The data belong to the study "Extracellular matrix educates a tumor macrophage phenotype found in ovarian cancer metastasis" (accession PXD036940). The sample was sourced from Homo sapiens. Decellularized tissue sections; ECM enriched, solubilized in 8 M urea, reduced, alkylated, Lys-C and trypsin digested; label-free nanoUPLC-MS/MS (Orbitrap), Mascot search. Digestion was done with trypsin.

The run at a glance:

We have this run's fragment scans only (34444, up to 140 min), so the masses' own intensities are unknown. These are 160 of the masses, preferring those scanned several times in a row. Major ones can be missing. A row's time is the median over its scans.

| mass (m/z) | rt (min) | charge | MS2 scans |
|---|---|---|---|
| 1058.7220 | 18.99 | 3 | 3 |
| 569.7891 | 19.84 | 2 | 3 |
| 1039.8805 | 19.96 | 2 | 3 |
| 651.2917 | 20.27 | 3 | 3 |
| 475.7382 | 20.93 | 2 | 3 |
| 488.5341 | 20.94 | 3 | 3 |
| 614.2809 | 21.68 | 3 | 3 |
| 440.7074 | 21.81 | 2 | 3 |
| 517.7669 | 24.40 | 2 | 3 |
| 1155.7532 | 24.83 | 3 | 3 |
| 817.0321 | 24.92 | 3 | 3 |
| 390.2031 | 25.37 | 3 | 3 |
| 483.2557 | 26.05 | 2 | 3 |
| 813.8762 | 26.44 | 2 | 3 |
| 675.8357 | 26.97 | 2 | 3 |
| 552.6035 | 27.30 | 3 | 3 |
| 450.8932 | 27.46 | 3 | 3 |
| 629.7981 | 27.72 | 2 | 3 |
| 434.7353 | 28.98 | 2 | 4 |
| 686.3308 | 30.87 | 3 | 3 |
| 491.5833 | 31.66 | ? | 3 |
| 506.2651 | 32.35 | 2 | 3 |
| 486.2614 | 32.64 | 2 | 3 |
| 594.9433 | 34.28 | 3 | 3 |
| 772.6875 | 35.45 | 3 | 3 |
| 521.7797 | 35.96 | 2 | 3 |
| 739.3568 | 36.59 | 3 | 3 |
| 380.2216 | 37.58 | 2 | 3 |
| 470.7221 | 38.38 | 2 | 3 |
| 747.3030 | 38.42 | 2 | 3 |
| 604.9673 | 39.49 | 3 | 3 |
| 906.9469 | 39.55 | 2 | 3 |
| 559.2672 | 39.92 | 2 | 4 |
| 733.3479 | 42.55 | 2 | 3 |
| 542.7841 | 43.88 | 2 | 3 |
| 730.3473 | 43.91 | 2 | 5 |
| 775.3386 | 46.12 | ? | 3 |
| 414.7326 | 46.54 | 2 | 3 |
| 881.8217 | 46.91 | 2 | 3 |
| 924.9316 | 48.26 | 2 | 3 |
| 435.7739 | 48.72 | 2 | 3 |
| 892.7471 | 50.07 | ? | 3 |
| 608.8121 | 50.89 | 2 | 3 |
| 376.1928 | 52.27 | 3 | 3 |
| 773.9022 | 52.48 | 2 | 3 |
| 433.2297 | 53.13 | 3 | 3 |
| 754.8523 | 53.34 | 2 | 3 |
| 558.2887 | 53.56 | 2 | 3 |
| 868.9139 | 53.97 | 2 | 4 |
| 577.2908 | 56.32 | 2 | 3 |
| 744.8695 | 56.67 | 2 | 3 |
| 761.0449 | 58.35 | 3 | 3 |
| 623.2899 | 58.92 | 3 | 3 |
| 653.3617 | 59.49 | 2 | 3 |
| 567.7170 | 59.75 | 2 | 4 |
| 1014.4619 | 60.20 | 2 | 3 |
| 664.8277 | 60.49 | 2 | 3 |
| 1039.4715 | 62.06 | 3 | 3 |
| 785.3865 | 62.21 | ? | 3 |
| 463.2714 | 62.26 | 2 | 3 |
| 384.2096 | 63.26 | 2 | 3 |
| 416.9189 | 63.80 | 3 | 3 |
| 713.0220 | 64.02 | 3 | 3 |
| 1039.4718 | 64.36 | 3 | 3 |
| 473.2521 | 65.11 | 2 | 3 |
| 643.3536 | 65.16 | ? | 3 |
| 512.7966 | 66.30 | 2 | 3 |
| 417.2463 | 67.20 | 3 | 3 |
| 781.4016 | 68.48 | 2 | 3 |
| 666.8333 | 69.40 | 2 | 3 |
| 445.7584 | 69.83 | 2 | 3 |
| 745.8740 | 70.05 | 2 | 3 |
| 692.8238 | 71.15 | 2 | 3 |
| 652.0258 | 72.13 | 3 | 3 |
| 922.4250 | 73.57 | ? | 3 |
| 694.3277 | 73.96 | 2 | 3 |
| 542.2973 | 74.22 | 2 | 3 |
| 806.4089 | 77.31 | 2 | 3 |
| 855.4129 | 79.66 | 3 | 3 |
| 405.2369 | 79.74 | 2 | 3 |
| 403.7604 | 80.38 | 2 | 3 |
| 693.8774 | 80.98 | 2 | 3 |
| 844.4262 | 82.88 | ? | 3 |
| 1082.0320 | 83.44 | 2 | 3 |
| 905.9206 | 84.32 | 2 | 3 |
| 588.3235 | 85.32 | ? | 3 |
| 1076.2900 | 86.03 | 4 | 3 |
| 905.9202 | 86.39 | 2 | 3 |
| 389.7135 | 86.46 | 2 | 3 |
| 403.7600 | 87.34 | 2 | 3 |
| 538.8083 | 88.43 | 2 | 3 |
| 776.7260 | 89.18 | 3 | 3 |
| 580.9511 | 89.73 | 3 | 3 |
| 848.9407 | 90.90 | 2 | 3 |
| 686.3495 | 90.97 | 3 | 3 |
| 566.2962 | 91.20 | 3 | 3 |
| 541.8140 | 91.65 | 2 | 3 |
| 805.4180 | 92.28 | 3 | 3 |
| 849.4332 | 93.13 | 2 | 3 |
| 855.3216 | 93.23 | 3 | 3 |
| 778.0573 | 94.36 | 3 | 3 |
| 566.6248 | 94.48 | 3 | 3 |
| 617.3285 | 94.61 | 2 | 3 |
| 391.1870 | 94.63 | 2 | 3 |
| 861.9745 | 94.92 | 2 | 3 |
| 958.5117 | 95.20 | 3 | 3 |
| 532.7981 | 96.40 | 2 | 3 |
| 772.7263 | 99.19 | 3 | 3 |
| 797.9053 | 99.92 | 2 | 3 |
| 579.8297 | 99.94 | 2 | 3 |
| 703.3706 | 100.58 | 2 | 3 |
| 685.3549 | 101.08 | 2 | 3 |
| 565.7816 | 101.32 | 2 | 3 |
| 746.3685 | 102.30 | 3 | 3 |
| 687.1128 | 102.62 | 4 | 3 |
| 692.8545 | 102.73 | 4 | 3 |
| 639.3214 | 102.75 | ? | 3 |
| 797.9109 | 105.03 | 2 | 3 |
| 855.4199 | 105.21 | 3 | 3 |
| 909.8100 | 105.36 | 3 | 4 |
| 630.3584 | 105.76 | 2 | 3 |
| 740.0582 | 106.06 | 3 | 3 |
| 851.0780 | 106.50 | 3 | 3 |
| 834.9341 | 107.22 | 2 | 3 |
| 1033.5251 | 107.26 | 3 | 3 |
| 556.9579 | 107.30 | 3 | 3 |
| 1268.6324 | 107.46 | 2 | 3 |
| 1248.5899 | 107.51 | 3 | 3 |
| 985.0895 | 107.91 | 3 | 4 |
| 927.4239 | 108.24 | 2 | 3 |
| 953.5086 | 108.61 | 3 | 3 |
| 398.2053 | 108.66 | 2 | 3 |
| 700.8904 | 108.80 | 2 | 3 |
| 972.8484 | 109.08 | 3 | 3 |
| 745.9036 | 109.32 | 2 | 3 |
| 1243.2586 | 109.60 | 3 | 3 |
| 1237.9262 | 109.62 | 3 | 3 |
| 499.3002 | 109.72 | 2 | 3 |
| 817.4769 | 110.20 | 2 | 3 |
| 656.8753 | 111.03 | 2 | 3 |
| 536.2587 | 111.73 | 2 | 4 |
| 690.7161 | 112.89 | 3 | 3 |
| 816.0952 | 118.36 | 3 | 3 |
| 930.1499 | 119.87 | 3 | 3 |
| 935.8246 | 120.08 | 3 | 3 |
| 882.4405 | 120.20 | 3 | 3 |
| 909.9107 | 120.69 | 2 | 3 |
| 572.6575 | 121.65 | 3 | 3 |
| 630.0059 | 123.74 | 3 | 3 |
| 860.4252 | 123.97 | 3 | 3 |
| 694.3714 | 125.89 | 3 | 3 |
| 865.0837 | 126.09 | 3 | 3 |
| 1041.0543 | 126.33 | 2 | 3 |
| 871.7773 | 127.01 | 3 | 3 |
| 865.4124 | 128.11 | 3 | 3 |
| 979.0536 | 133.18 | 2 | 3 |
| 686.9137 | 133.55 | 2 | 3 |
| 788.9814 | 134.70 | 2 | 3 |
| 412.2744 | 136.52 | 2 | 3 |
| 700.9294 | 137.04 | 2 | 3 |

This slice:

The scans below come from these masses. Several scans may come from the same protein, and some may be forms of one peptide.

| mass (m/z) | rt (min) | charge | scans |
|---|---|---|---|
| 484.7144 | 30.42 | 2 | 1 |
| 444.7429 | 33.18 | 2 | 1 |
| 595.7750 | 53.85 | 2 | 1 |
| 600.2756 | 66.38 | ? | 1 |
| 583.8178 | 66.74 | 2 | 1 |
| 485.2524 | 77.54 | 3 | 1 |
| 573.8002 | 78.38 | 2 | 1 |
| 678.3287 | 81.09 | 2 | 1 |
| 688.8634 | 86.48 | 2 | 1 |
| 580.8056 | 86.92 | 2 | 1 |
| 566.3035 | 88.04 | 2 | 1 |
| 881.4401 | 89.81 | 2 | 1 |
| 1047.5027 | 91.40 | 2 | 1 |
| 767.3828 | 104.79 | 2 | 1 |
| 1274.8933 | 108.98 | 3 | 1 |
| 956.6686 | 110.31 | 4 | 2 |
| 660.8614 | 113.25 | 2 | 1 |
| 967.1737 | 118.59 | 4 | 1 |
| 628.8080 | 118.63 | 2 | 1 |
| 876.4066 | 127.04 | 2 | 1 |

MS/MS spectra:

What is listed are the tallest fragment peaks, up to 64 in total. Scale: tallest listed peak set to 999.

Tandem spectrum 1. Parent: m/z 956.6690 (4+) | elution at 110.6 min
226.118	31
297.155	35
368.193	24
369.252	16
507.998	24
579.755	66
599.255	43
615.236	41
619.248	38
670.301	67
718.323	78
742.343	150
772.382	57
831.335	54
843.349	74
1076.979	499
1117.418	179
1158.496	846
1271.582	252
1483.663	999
Labelled peaks: 1483.66 [y14]; 1158.50 [y11]; 1076.98 [y21(2+)]; 1271.58 [y12]; 1117.42 [b11]; 718.32 [y21(3+)]; 579.76 [y11(2+)]; 615.24 [b7]; 619.25 [y6]; 297.16 [internal PQA]; 226.12 [internal PQ]; 368.19 [internal PQAA]
First choice: GDQDAGAC[Carbamidomethyl]EVNPLAC[Carbamidomethyl]LPQAAAC[Carbamidomethyl]APDLPAFSHGGFSHN[Deamidated] [0.55]; none of these [0.45]
Source protein: Amine oxidase [copper-containing] 3 (AOC3, Q16853), if the peptide is right

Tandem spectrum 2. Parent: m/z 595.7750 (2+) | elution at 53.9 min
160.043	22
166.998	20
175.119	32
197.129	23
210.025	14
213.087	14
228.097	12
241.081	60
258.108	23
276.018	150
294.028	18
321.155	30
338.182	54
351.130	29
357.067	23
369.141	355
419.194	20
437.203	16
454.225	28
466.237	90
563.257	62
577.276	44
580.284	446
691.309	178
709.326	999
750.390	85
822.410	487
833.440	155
Labelled peaks: 709.33 [y5]; 822.41 [y6]; 580.28 [y4]; 369.14 [b3]; 691.31 [y5-H2O]; 466.24 [y3]; 563.26 [y4-NH3]; 241.08 [b2]; 338.18 [y2]; 175.12 [y1]; 321.16 [y2-NH3]; 351.13 [b3-H2O]; 258.11 [internal EQ]; 213.09 [a2]
First choice: [Gln->pyro-Glu]-QEQIENQYR [0.99]
Source protein: Spectrin alpha chain, erythrocytic 1 (SPTA1, P02549)

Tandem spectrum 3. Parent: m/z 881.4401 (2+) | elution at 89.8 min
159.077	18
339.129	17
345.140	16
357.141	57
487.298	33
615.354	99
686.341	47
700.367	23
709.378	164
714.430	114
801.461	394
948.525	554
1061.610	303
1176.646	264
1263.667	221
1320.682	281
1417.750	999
Labelled peaks: 1417.75 [y13]; 948.53 [y8]; 801.46 [y7]; 1061.61 [y9]; 1320.68 [y12]; 1176.65 [y10]; 1263.67 [y11]; 709.38 [y13(2+)]; 714.43 [y6]; 615.35 [y5]; 357.14 [internal DPGS]; 487.30 [y4]; 700.37 [y13-H2O(2+)]; 159.08 [b2]; 345.14 [b4]
First choice: SAADPGSDLFSVQALQR [0.99]
Source protein: Spectrin alpha chain, erythrocytic 1 (SPTA1, P02549)

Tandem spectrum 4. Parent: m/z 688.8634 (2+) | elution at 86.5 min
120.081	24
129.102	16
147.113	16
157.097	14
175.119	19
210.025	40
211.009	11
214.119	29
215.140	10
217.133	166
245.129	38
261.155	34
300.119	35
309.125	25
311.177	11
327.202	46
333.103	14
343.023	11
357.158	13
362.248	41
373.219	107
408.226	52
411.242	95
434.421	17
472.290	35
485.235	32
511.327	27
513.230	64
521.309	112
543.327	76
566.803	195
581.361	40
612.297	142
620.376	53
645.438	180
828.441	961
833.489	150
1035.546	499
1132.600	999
Labelled peaks: 1132.60 [y11]; 1035.55 [y10]; 566.80 [y11(2+)]; 217.13 [a2]; 833.49 [y8]; 521.31 [y4]; 513.23 [internal PSDGGV]; 620.38 [y5]; 408.23 [y3]; 245.13 [b2]; 300.12 [internal PSD]; 261.16 [y2]; 214.12 [internal GGV]; 120.08 [imm F]; 147.11 [y1]; 129.10 [y1-H2O]; 157.10 [internal GV]
First choice: PFPSDGGVVLFNK [0.99]
Source protein: EMILIN-2 (EMILIN2, Q9BXX0)

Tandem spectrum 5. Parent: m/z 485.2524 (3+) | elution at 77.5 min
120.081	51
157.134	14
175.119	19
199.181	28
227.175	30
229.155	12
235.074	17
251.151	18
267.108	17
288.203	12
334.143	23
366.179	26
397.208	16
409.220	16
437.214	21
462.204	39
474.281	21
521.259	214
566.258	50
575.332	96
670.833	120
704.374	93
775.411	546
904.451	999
Labelled peaks: 904.45 [y7]; 775.41 [y6]; 521.26 [y8(2+)]; 670.83 [y11(2+)]; 575.33 [y4]; 704.37 [y5]; 366.18 [internal DLH]; 474.28 [y3]; 437.21 [internal ADLH]; 175.12 [y1]; 251.15 [internal LH]; 267.11 [internal HE]; 157.13 [a2]; 288.20 [y2]
First choice: LADLHEAETWIR [0.99]
Source protein: Spectrin alpha chain, erythrocytic 1 (SPTA1, P02549)

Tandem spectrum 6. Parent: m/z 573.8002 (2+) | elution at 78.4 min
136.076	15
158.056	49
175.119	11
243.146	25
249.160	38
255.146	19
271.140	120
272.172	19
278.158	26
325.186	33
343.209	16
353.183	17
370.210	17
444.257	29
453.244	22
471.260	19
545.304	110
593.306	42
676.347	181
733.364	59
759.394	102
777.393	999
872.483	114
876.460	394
Labelled peaks: 777.39 [y7]; 876.46 [y8]; 676.35 [y6]; 271.14 [b2]; 545.30 [y5]; 158.06 [b1]; 444.26 [y4]; 243.15 [a2]; 453.24 [b4-H2O]; 255.15 [y2-NH3]; 272.17 [y2]; 471.26 [b4]; 370.21 [b3]; 353.18 [b3-NH3]; 343.21 [y3]; 175.12 [y1]
First choice: [Carbamyl]-NLVTMTTAPR [0.90]
Source protein: Amine oxidase [copper-containing] 3 (AOC3, Q16853)

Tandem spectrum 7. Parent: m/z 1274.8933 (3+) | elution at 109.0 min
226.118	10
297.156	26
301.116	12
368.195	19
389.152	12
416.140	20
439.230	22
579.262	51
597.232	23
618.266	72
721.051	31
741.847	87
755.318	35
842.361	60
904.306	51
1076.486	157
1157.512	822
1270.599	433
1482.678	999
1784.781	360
Labelled peaks: 1482.68 [y14]; 1157.51 [y11]; 1270.60 [y12]; 1784.78 [y17]; 1076.49 [y21(2+)]; 741.85 [y14(2+)]; 618.27 [y6]; 842.36 [y8]; 904.31 [b9]; 579.26 [y11(2+)]; 755.32 [y7]; 297.16 [internal PQA]; 597.23 [b7-H2O]; 439.23 [internal PQAAA]; 416.14 [b4]; 368.20 [internal PQAA]; 301.12 [b3]; 389.15 [internal C[Carbamidomethyl]EV]; 226.12 [internal PQ]
First choice: GDQDAGAC[Carbamidomethyl]EVNPLAC[Carbamidomethyl]LPQAAAC[Carbamidomethyl]APDLPAFSHGGFSHN [0.90]
Source protein: Amine oxidase [copper-containing] 3 (AOC3, Q16853)

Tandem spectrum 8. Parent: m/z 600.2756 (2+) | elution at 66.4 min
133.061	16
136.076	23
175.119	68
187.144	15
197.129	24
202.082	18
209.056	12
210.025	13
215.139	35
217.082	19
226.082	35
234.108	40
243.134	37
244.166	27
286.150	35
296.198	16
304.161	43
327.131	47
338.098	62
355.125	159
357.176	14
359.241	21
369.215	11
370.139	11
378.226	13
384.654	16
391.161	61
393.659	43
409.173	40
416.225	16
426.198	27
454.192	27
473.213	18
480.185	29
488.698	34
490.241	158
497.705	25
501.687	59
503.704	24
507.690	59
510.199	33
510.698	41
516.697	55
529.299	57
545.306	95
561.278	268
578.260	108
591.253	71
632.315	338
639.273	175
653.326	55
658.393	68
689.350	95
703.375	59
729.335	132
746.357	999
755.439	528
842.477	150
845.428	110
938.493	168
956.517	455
Labelled peaks: 746.36 [y6]; 632.32 [y5]; 561.28 [y4]; 639.27 [b6]; 355.13 [b3]; 490.24 [y3]; 729.34 [y6-NH3]; 845.43 [y7]; 175.12 [y1]; 338.10 [b3-NH3]; 327.13 [a3]; 304.16 [y2]; 226.08 [b2]; 286.15 [y2-H2O]; 426.20 [a4]; 454.19 [b4]; 473.21 [y3-NH3]; 209.06 [b2-NH3]
First choice: [Gln->pyro-Glu]-QNEVNAAWER [0.99]
Source protein: Spectrin alpha chain, erythrocytic 1 (SPTA1, P02549)

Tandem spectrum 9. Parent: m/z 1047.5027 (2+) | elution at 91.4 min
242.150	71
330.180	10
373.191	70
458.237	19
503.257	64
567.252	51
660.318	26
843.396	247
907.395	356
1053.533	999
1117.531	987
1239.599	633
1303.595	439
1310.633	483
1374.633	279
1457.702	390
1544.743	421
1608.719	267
Labelled peaks: 1053.53 [y10-CH4SO]; 1117.53 [y10]; 1239.60 [y12-CH4SO]; 1310.63 [y13-CH4SO]; 1303.60 [y12]; 1544.74 [y15-CH4SO]; 1457.70 [y14-CH4SO]; 907.40 [y8]; 1374.63 [y13]; 1608.72 [y15]; 843.40 [y8-CH4SO]; 242.15 [b2]; 373.19 [b3]; 503.26 [y5-CH4SO]; 567.25 [y5]
First choice: IQMLSFAGEPLPQN[Deamidated]SSM[Oxidation]AR [0.55]; IQMLSFAGEPLPQ[Deamidated]NSSM[Oxidation]AR [0.30]; none of these [0.15]
Source protein: Amine oxidase [copper-containing] 3 (AOC3, Q16853)

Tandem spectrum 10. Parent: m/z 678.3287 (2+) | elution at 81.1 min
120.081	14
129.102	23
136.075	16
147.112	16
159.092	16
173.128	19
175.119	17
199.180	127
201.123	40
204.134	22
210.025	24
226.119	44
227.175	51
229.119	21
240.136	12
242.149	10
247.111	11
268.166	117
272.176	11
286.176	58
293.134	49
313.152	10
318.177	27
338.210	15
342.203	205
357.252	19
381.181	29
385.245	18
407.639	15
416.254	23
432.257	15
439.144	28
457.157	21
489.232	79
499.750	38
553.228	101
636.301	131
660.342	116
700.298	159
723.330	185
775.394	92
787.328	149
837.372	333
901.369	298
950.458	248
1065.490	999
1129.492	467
Labelled peaks: 1065.49 [y10-CH4SO]; 1129.49 [y10]; 837.37 [y8-CH4SO]; 901.37 [y8]; 950.46 [y9-CH4SO]; 342.20 [b3]; 723.33 [y7-CH4SO]; 700.30 [y6]; 787.33 [y7]; 636.30 [y6-CH4SO]; 199.18 [a2]; 553.23 [y5]; 489.23 [y5-CH4SO]; 227.18 [b2]; 381.18 [y3]; 129.10 [y1-H2O]; 147.11 [y1]; 120.08 [imm F]
First choice: LLDLNSFGDSM[Oxidation]K [0.99]
Source protein: Spectrin alpha chain, erythrocytic 1 (SPTA1, P02549)

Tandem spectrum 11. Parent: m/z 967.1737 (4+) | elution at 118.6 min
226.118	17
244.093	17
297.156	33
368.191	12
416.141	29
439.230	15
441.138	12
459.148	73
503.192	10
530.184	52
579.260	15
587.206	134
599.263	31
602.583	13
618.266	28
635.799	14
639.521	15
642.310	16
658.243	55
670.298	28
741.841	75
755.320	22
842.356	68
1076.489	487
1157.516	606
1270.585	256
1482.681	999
Labelled peaks: 1482.68 [y14]; 1157.52 [y11]; 1076.49 [y21(2+)]; 1270.59 [y12]; 587.21 [b6]; 741.84 [y14(2+)]; 459.15 [b4]; 842.36 [y8]; 658.24 [b7]; 530.18 [b5]; 297.16 [internal PQA]; 599.26 [internal PQAAAC[Carbamidomethyl]]; 618.27 [y6]; 755.32 [y7]; 226.12 [internal PQ]; 244.09 [internal DQ]; 439.23 [internal PQAAA]; 579.26 [y11(2+)]; 635.80 [y12(2+)]; 441.14 [b4-H2O]; 368.19 [internal PQAA]; 503.19 [internal C[Carbamidomethyl]EVN]
First choice: [Carbamyl]-GDQDAGAC[Carbamidomethyl]EVNPLAC[Carbamidomethyl]LPQAAAC[Carbamidomethyl]APDLPAFSHGGFSHN [0.40]; none of these [0.60]
Source protein: Amine oxidase [copper-containing] 3 (AOC3, Q16853), if the peptide is right

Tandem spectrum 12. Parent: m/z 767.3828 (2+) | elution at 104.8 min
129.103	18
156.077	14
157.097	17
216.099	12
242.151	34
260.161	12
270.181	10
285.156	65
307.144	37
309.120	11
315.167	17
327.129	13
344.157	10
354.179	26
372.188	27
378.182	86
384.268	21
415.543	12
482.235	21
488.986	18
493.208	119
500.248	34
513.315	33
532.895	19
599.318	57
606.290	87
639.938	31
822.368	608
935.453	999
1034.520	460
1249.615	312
Labelled peaks: 935.45 [y8]; 822.37 [y7]; 1034.52 [y9]; 1249.62 [y11]; 493.21 [y4]; 606.29 [y5]; 378.18 [y3]; 285.16 [b2]; 599.32 [b5]; 307.14 [y2]; 500.25 [b4]; 372.19 [b3]; 354.18 [b3-H2O]; 482.24 [b4-H2O]; 129.10 [a1]; 315.17 [internal SQV]; 157.10 [b1]; 216.10 [internal QS]; 344.16 [internal QSQ]
First choice: [Carbamyl]-LQSQVISELDAC[Carbamidomethyl]K [0.90]
Source protein: EMILIN-2 (EMILIN2, Q9BXX0)

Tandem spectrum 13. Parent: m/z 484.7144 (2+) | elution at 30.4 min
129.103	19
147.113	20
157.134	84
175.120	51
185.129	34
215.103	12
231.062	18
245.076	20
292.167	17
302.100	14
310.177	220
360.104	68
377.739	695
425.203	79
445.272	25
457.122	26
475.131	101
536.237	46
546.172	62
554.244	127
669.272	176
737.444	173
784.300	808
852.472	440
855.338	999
Labelled peaks: 855.34 [y7]; 784.30 [y6]; 310.18 [y2]; 669.27 [y5]; 554.24 [y4]; 475.13 [internal DDED]; 157.13 [a2]; 425.20 [y3]; 360.10 [internal DDE]; 536.24 [y4-H2O]; 185.13 [b2]; 147.11 [y1]; 245.08 [internal DE]; 129.10 [y1-H2O]; 231.06 [internal DD]; 292.17 [y2-H2O]; 302.10 [internal ADD]
First choice: LADDEDYK [0.99]
Source protein: Spectrin alpha chain, erythrocytic 1 (SPTA1, P02549)

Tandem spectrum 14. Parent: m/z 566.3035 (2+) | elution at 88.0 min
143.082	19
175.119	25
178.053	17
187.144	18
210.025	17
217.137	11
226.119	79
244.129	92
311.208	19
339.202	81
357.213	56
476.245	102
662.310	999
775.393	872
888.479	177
Labelled peaks: 662.31 [y6]; 775.39 [y7]; 888.48 [y8]; 476.25 [y4]; 244.13 [b2]; 339.20 [b3-H2O]; 226.12 [b2-H2O]; 357.21 [b3]; 175.12 [y1]; 143.08 [b1]
First choice: [Carbamyl]-VTILGETAER [0.85]; none of these [0.15]
Source protein: Spectrin alpha chain, erythrocytic 1 (SPTA1, P02549)

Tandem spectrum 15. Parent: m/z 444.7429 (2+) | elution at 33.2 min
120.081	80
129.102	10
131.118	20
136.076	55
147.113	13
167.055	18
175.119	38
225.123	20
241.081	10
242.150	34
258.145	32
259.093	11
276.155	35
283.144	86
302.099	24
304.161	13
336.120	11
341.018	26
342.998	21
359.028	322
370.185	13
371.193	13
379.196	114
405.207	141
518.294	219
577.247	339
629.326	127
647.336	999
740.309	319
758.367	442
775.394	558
Labelled peaks: 647.34 [y5]; 775.39 [y6]; 758.37 [y6-NH3]; 518.29 [y4]; 405.21 [y3]; 629.33 [y5-H2O]; 379.20 [y6-H2O(2+)]; 175.12 [y1]; 242.15 [b2]; 225.12 [b2-NH3]; 304.16 [y2]; 371.19 [b3]
First choice: IQEITER [0.65]; IQELTER [0.35]
Source protein: Spectrin alpha chain, erythrocytic 1 (SPTA1, P02549) (or a close relative)

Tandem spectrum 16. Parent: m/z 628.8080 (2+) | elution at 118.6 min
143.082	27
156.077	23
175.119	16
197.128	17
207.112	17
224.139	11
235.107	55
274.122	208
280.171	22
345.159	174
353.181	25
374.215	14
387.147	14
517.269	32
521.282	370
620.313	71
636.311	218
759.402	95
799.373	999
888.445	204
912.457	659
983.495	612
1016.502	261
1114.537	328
Labelled peaks: 799.37 [y6]; 912.46 [y7]; 983.50 [y8]; 521.28 [y4]; 1114.54 [y9]; 636.31 [y5]; 274.12 [b2]; 345.16 [b3]; 143.08 [b1]; 175.12 [y1]; 374.22 [y3]
First choice: [Carbamyl]-VMALYDFQAR [0.85]; none of these [0.15]
Source protein: Spectrin alpha chain, erythrocytic 1 (SPTA1, P02549)

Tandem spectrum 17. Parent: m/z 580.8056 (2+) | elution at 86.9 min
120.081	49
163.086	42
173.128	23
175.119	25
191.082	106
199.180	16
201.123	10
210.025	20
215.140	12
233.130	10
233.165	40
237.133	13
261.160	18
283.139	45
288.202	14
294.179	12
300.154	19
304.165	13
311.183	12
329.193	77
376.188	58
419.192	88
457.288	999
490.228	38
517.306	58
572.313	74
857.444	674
Labelled peaks: 457.29 [y4]; 857.44 [y8]; 191.08 [b1]; 419.19 [b3]; 572.31 [y5]; 120.08 [imm F]; 163.09 [a1]; 490.23 [b4]; 300.15 [internal LDA]; 304.17 [b2]; 311.18 [internal PGR]
First choice: [Carbamyl]-FLDAVDPGRK [0.85]; none of these [0.15]
Source protein: Spectrin alpha chain, erythrocytic 1 (SPTA1, P02549)

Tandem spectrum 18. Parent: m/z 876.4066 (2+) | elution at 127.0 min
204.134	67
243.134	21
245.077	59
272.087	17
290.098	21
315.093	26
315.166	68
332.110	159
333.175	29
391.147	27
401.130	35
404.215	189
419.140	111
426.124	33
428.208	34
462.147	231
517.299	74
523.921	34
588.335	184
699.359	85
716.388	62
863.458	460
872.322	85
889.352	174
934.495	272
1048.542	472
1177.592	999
Labelled peaks: none
First choice: no peptide assigned

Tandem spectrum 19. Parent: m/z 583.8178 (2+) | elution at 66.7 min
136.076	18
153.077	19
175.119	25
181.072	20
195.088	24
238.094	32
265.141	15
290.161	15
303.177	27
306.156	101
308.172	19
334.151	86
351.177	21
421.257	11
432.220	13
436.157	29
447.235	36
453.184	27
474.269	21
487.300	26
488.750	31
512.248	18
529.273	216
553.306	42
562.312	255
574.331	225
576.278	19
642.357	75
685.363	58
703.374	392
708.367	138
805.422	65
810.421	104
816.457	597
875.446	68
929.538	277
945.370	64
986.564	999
Labelled peaks: 986.56 [y10]; 816.46 [y8]; 703.37 [y7]; 929.54 [y9]; 574.33 [y6]; 685.36 [y7-H2O]; 238.09 [b2]; 487.30 [y5]; 175.12 [y1]; 351.18 [b3]; 181.07 [b1]; 153.08 [a1]
First choice: [Carbamyl]-HGLLESAVAAR [0.90]
Source protein: Spectrin alpha chain, erythrocytic 1 (SPTA1, P02549)

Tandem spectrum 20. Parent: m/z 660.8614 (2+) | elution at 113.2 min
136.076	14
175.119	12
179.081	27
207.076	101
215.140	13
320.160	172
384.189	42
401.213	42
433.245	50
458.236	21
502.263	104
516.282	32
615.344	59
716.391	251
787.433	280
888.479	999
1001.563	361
Labelled peaks: 888.48 [y8]; 1001.56 [y9]; 787.43 [y7]; 716.39 [y6]; 320.16 [b2]; 502.26 [y4]; 207.08 [b1]; 615.34 [y5]; 433.25 [b3]; 384.19 [y3-NH3]; 401.21 [y3]; 516.28 [b4-H2O]; 179.08 [a1]; 136.08 [imm Y]; 215.14 [internal IT]; 175.12 [y1]
First choice: [Carbamyl]-YLITATLTPER [0.85]; none of these [0.15]
Source protein: EMILIN-2 (EMILIN2, Q9BXX0)

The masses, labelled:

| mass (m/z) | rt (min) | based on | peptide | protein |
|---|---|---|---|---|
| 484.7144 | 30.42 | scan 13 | LADDEDYK | SPTA1 |
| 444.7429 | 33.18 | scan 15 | IQEITER (I or L uncertain) | SPTA1 (or a close relative) |
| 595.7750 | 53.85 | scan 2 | [Gln->pyro-Glu]-QEQIENQYR | SPTA1 |
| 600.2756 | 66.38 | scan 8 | [Gln->pyro-Glu]-QNEVNAAWER | SPTA1 |
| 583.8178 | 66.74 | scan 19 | [Carbamyl]-HGLLESAVAAR | SPTA1 |
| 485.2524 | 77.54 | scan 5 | LADLHEAETWIR | SPTA1 |
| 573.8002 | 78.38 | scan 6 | [Carbamyl]-NLVTMTTAPR | AOC3 |
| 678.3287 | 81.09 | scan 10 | LLDLNSFGDSM[Oxidation]K | SPTA1 |
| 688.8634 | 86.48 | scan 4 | PFPSDGGVVLFNK | EMILIN2 |
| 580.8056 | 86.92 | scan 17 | [Carbamyl]-FLDAVDPGRK | SPTA1 |
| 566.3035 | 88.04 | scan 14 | [Carbamyl]-VTILGETAER | SPTA1 |
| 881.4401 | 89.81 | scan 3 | SAADPGSDLFSVQALQR | SPTA1 |
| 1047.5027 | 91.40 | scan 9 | IQMLSFAGEPLPQN[Deamidated]SSM[Oxidation]AR (site uncertain) | AOC3 |
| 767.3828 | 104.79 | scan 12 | [Carbamyl]-LQSQVISELDAC[Carbamidomethyl]K | EMILIN2 |
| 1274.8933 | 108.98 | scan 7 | GDQDAGAC[Carbamidomethyl]EVNPLAC[Carbamidomethyl]LPQAAAC[Carbamidomethyl]APDLPAFSHGGFSHN | AOC3 |
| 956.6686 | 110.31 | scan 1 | GDQDAGAC[Carbamidomethyl]EVNPLAC[Carbamidomethyl]LPQAAAC[Carbamidomethyl]APDLPAFSHGGFSHN[Deamidated] (uncertain) | AOC3, if the peptide is right |
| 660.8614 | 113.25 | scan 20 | [Carbamyl]-YLITATLTPER | EMILIN2 |
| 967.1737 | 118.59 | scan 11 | [Carbamyl]-GDQDAGAC[Carbamidomethyl]EVNPLAC[Carbamidomethyl]LPQAAAC[Carbamidomethyl]APDLPAFSHGGFSHN (only a guess) | AOC3, if the peptide is right |
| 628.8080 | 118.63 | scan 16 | [Carbamyl]-VMALYDFQAR | SPTA1 |
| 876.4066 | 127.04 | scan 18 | unknown | - |

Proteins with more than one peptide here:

- Scans 2, 3, 5, 8, 10, 13, 14, 15, 16, 17 and 19: 11 peptides of Spectrin alpha chain, erythrocytic 1 (SPTA1, P02549). These scans cover residues 239-248, 604-611, 729-739, 849-855, 905-916, 945-956, 982-991, 1057-1065, 1207-1223, 1239-1248 and 2322-2331 of its 2419 residues. 1 of the peptides could also come from a close relative.
- Scans 4, 12 and 20: 3 peptides of EMILIN-2 (EMILIN2, Q9BXX0). These scans cover residues 677-689, 916-928 and 952-962 of its 1053 residues.
- Scans 6, 7 and 9: 3 peptides of Amine oxidase [copper-containing] 3 (AOC3, Q16853). These scans cover residues 207-216, 605-623 and 727-763 of its 763 residues. Scans 1 and 11 may belong here too.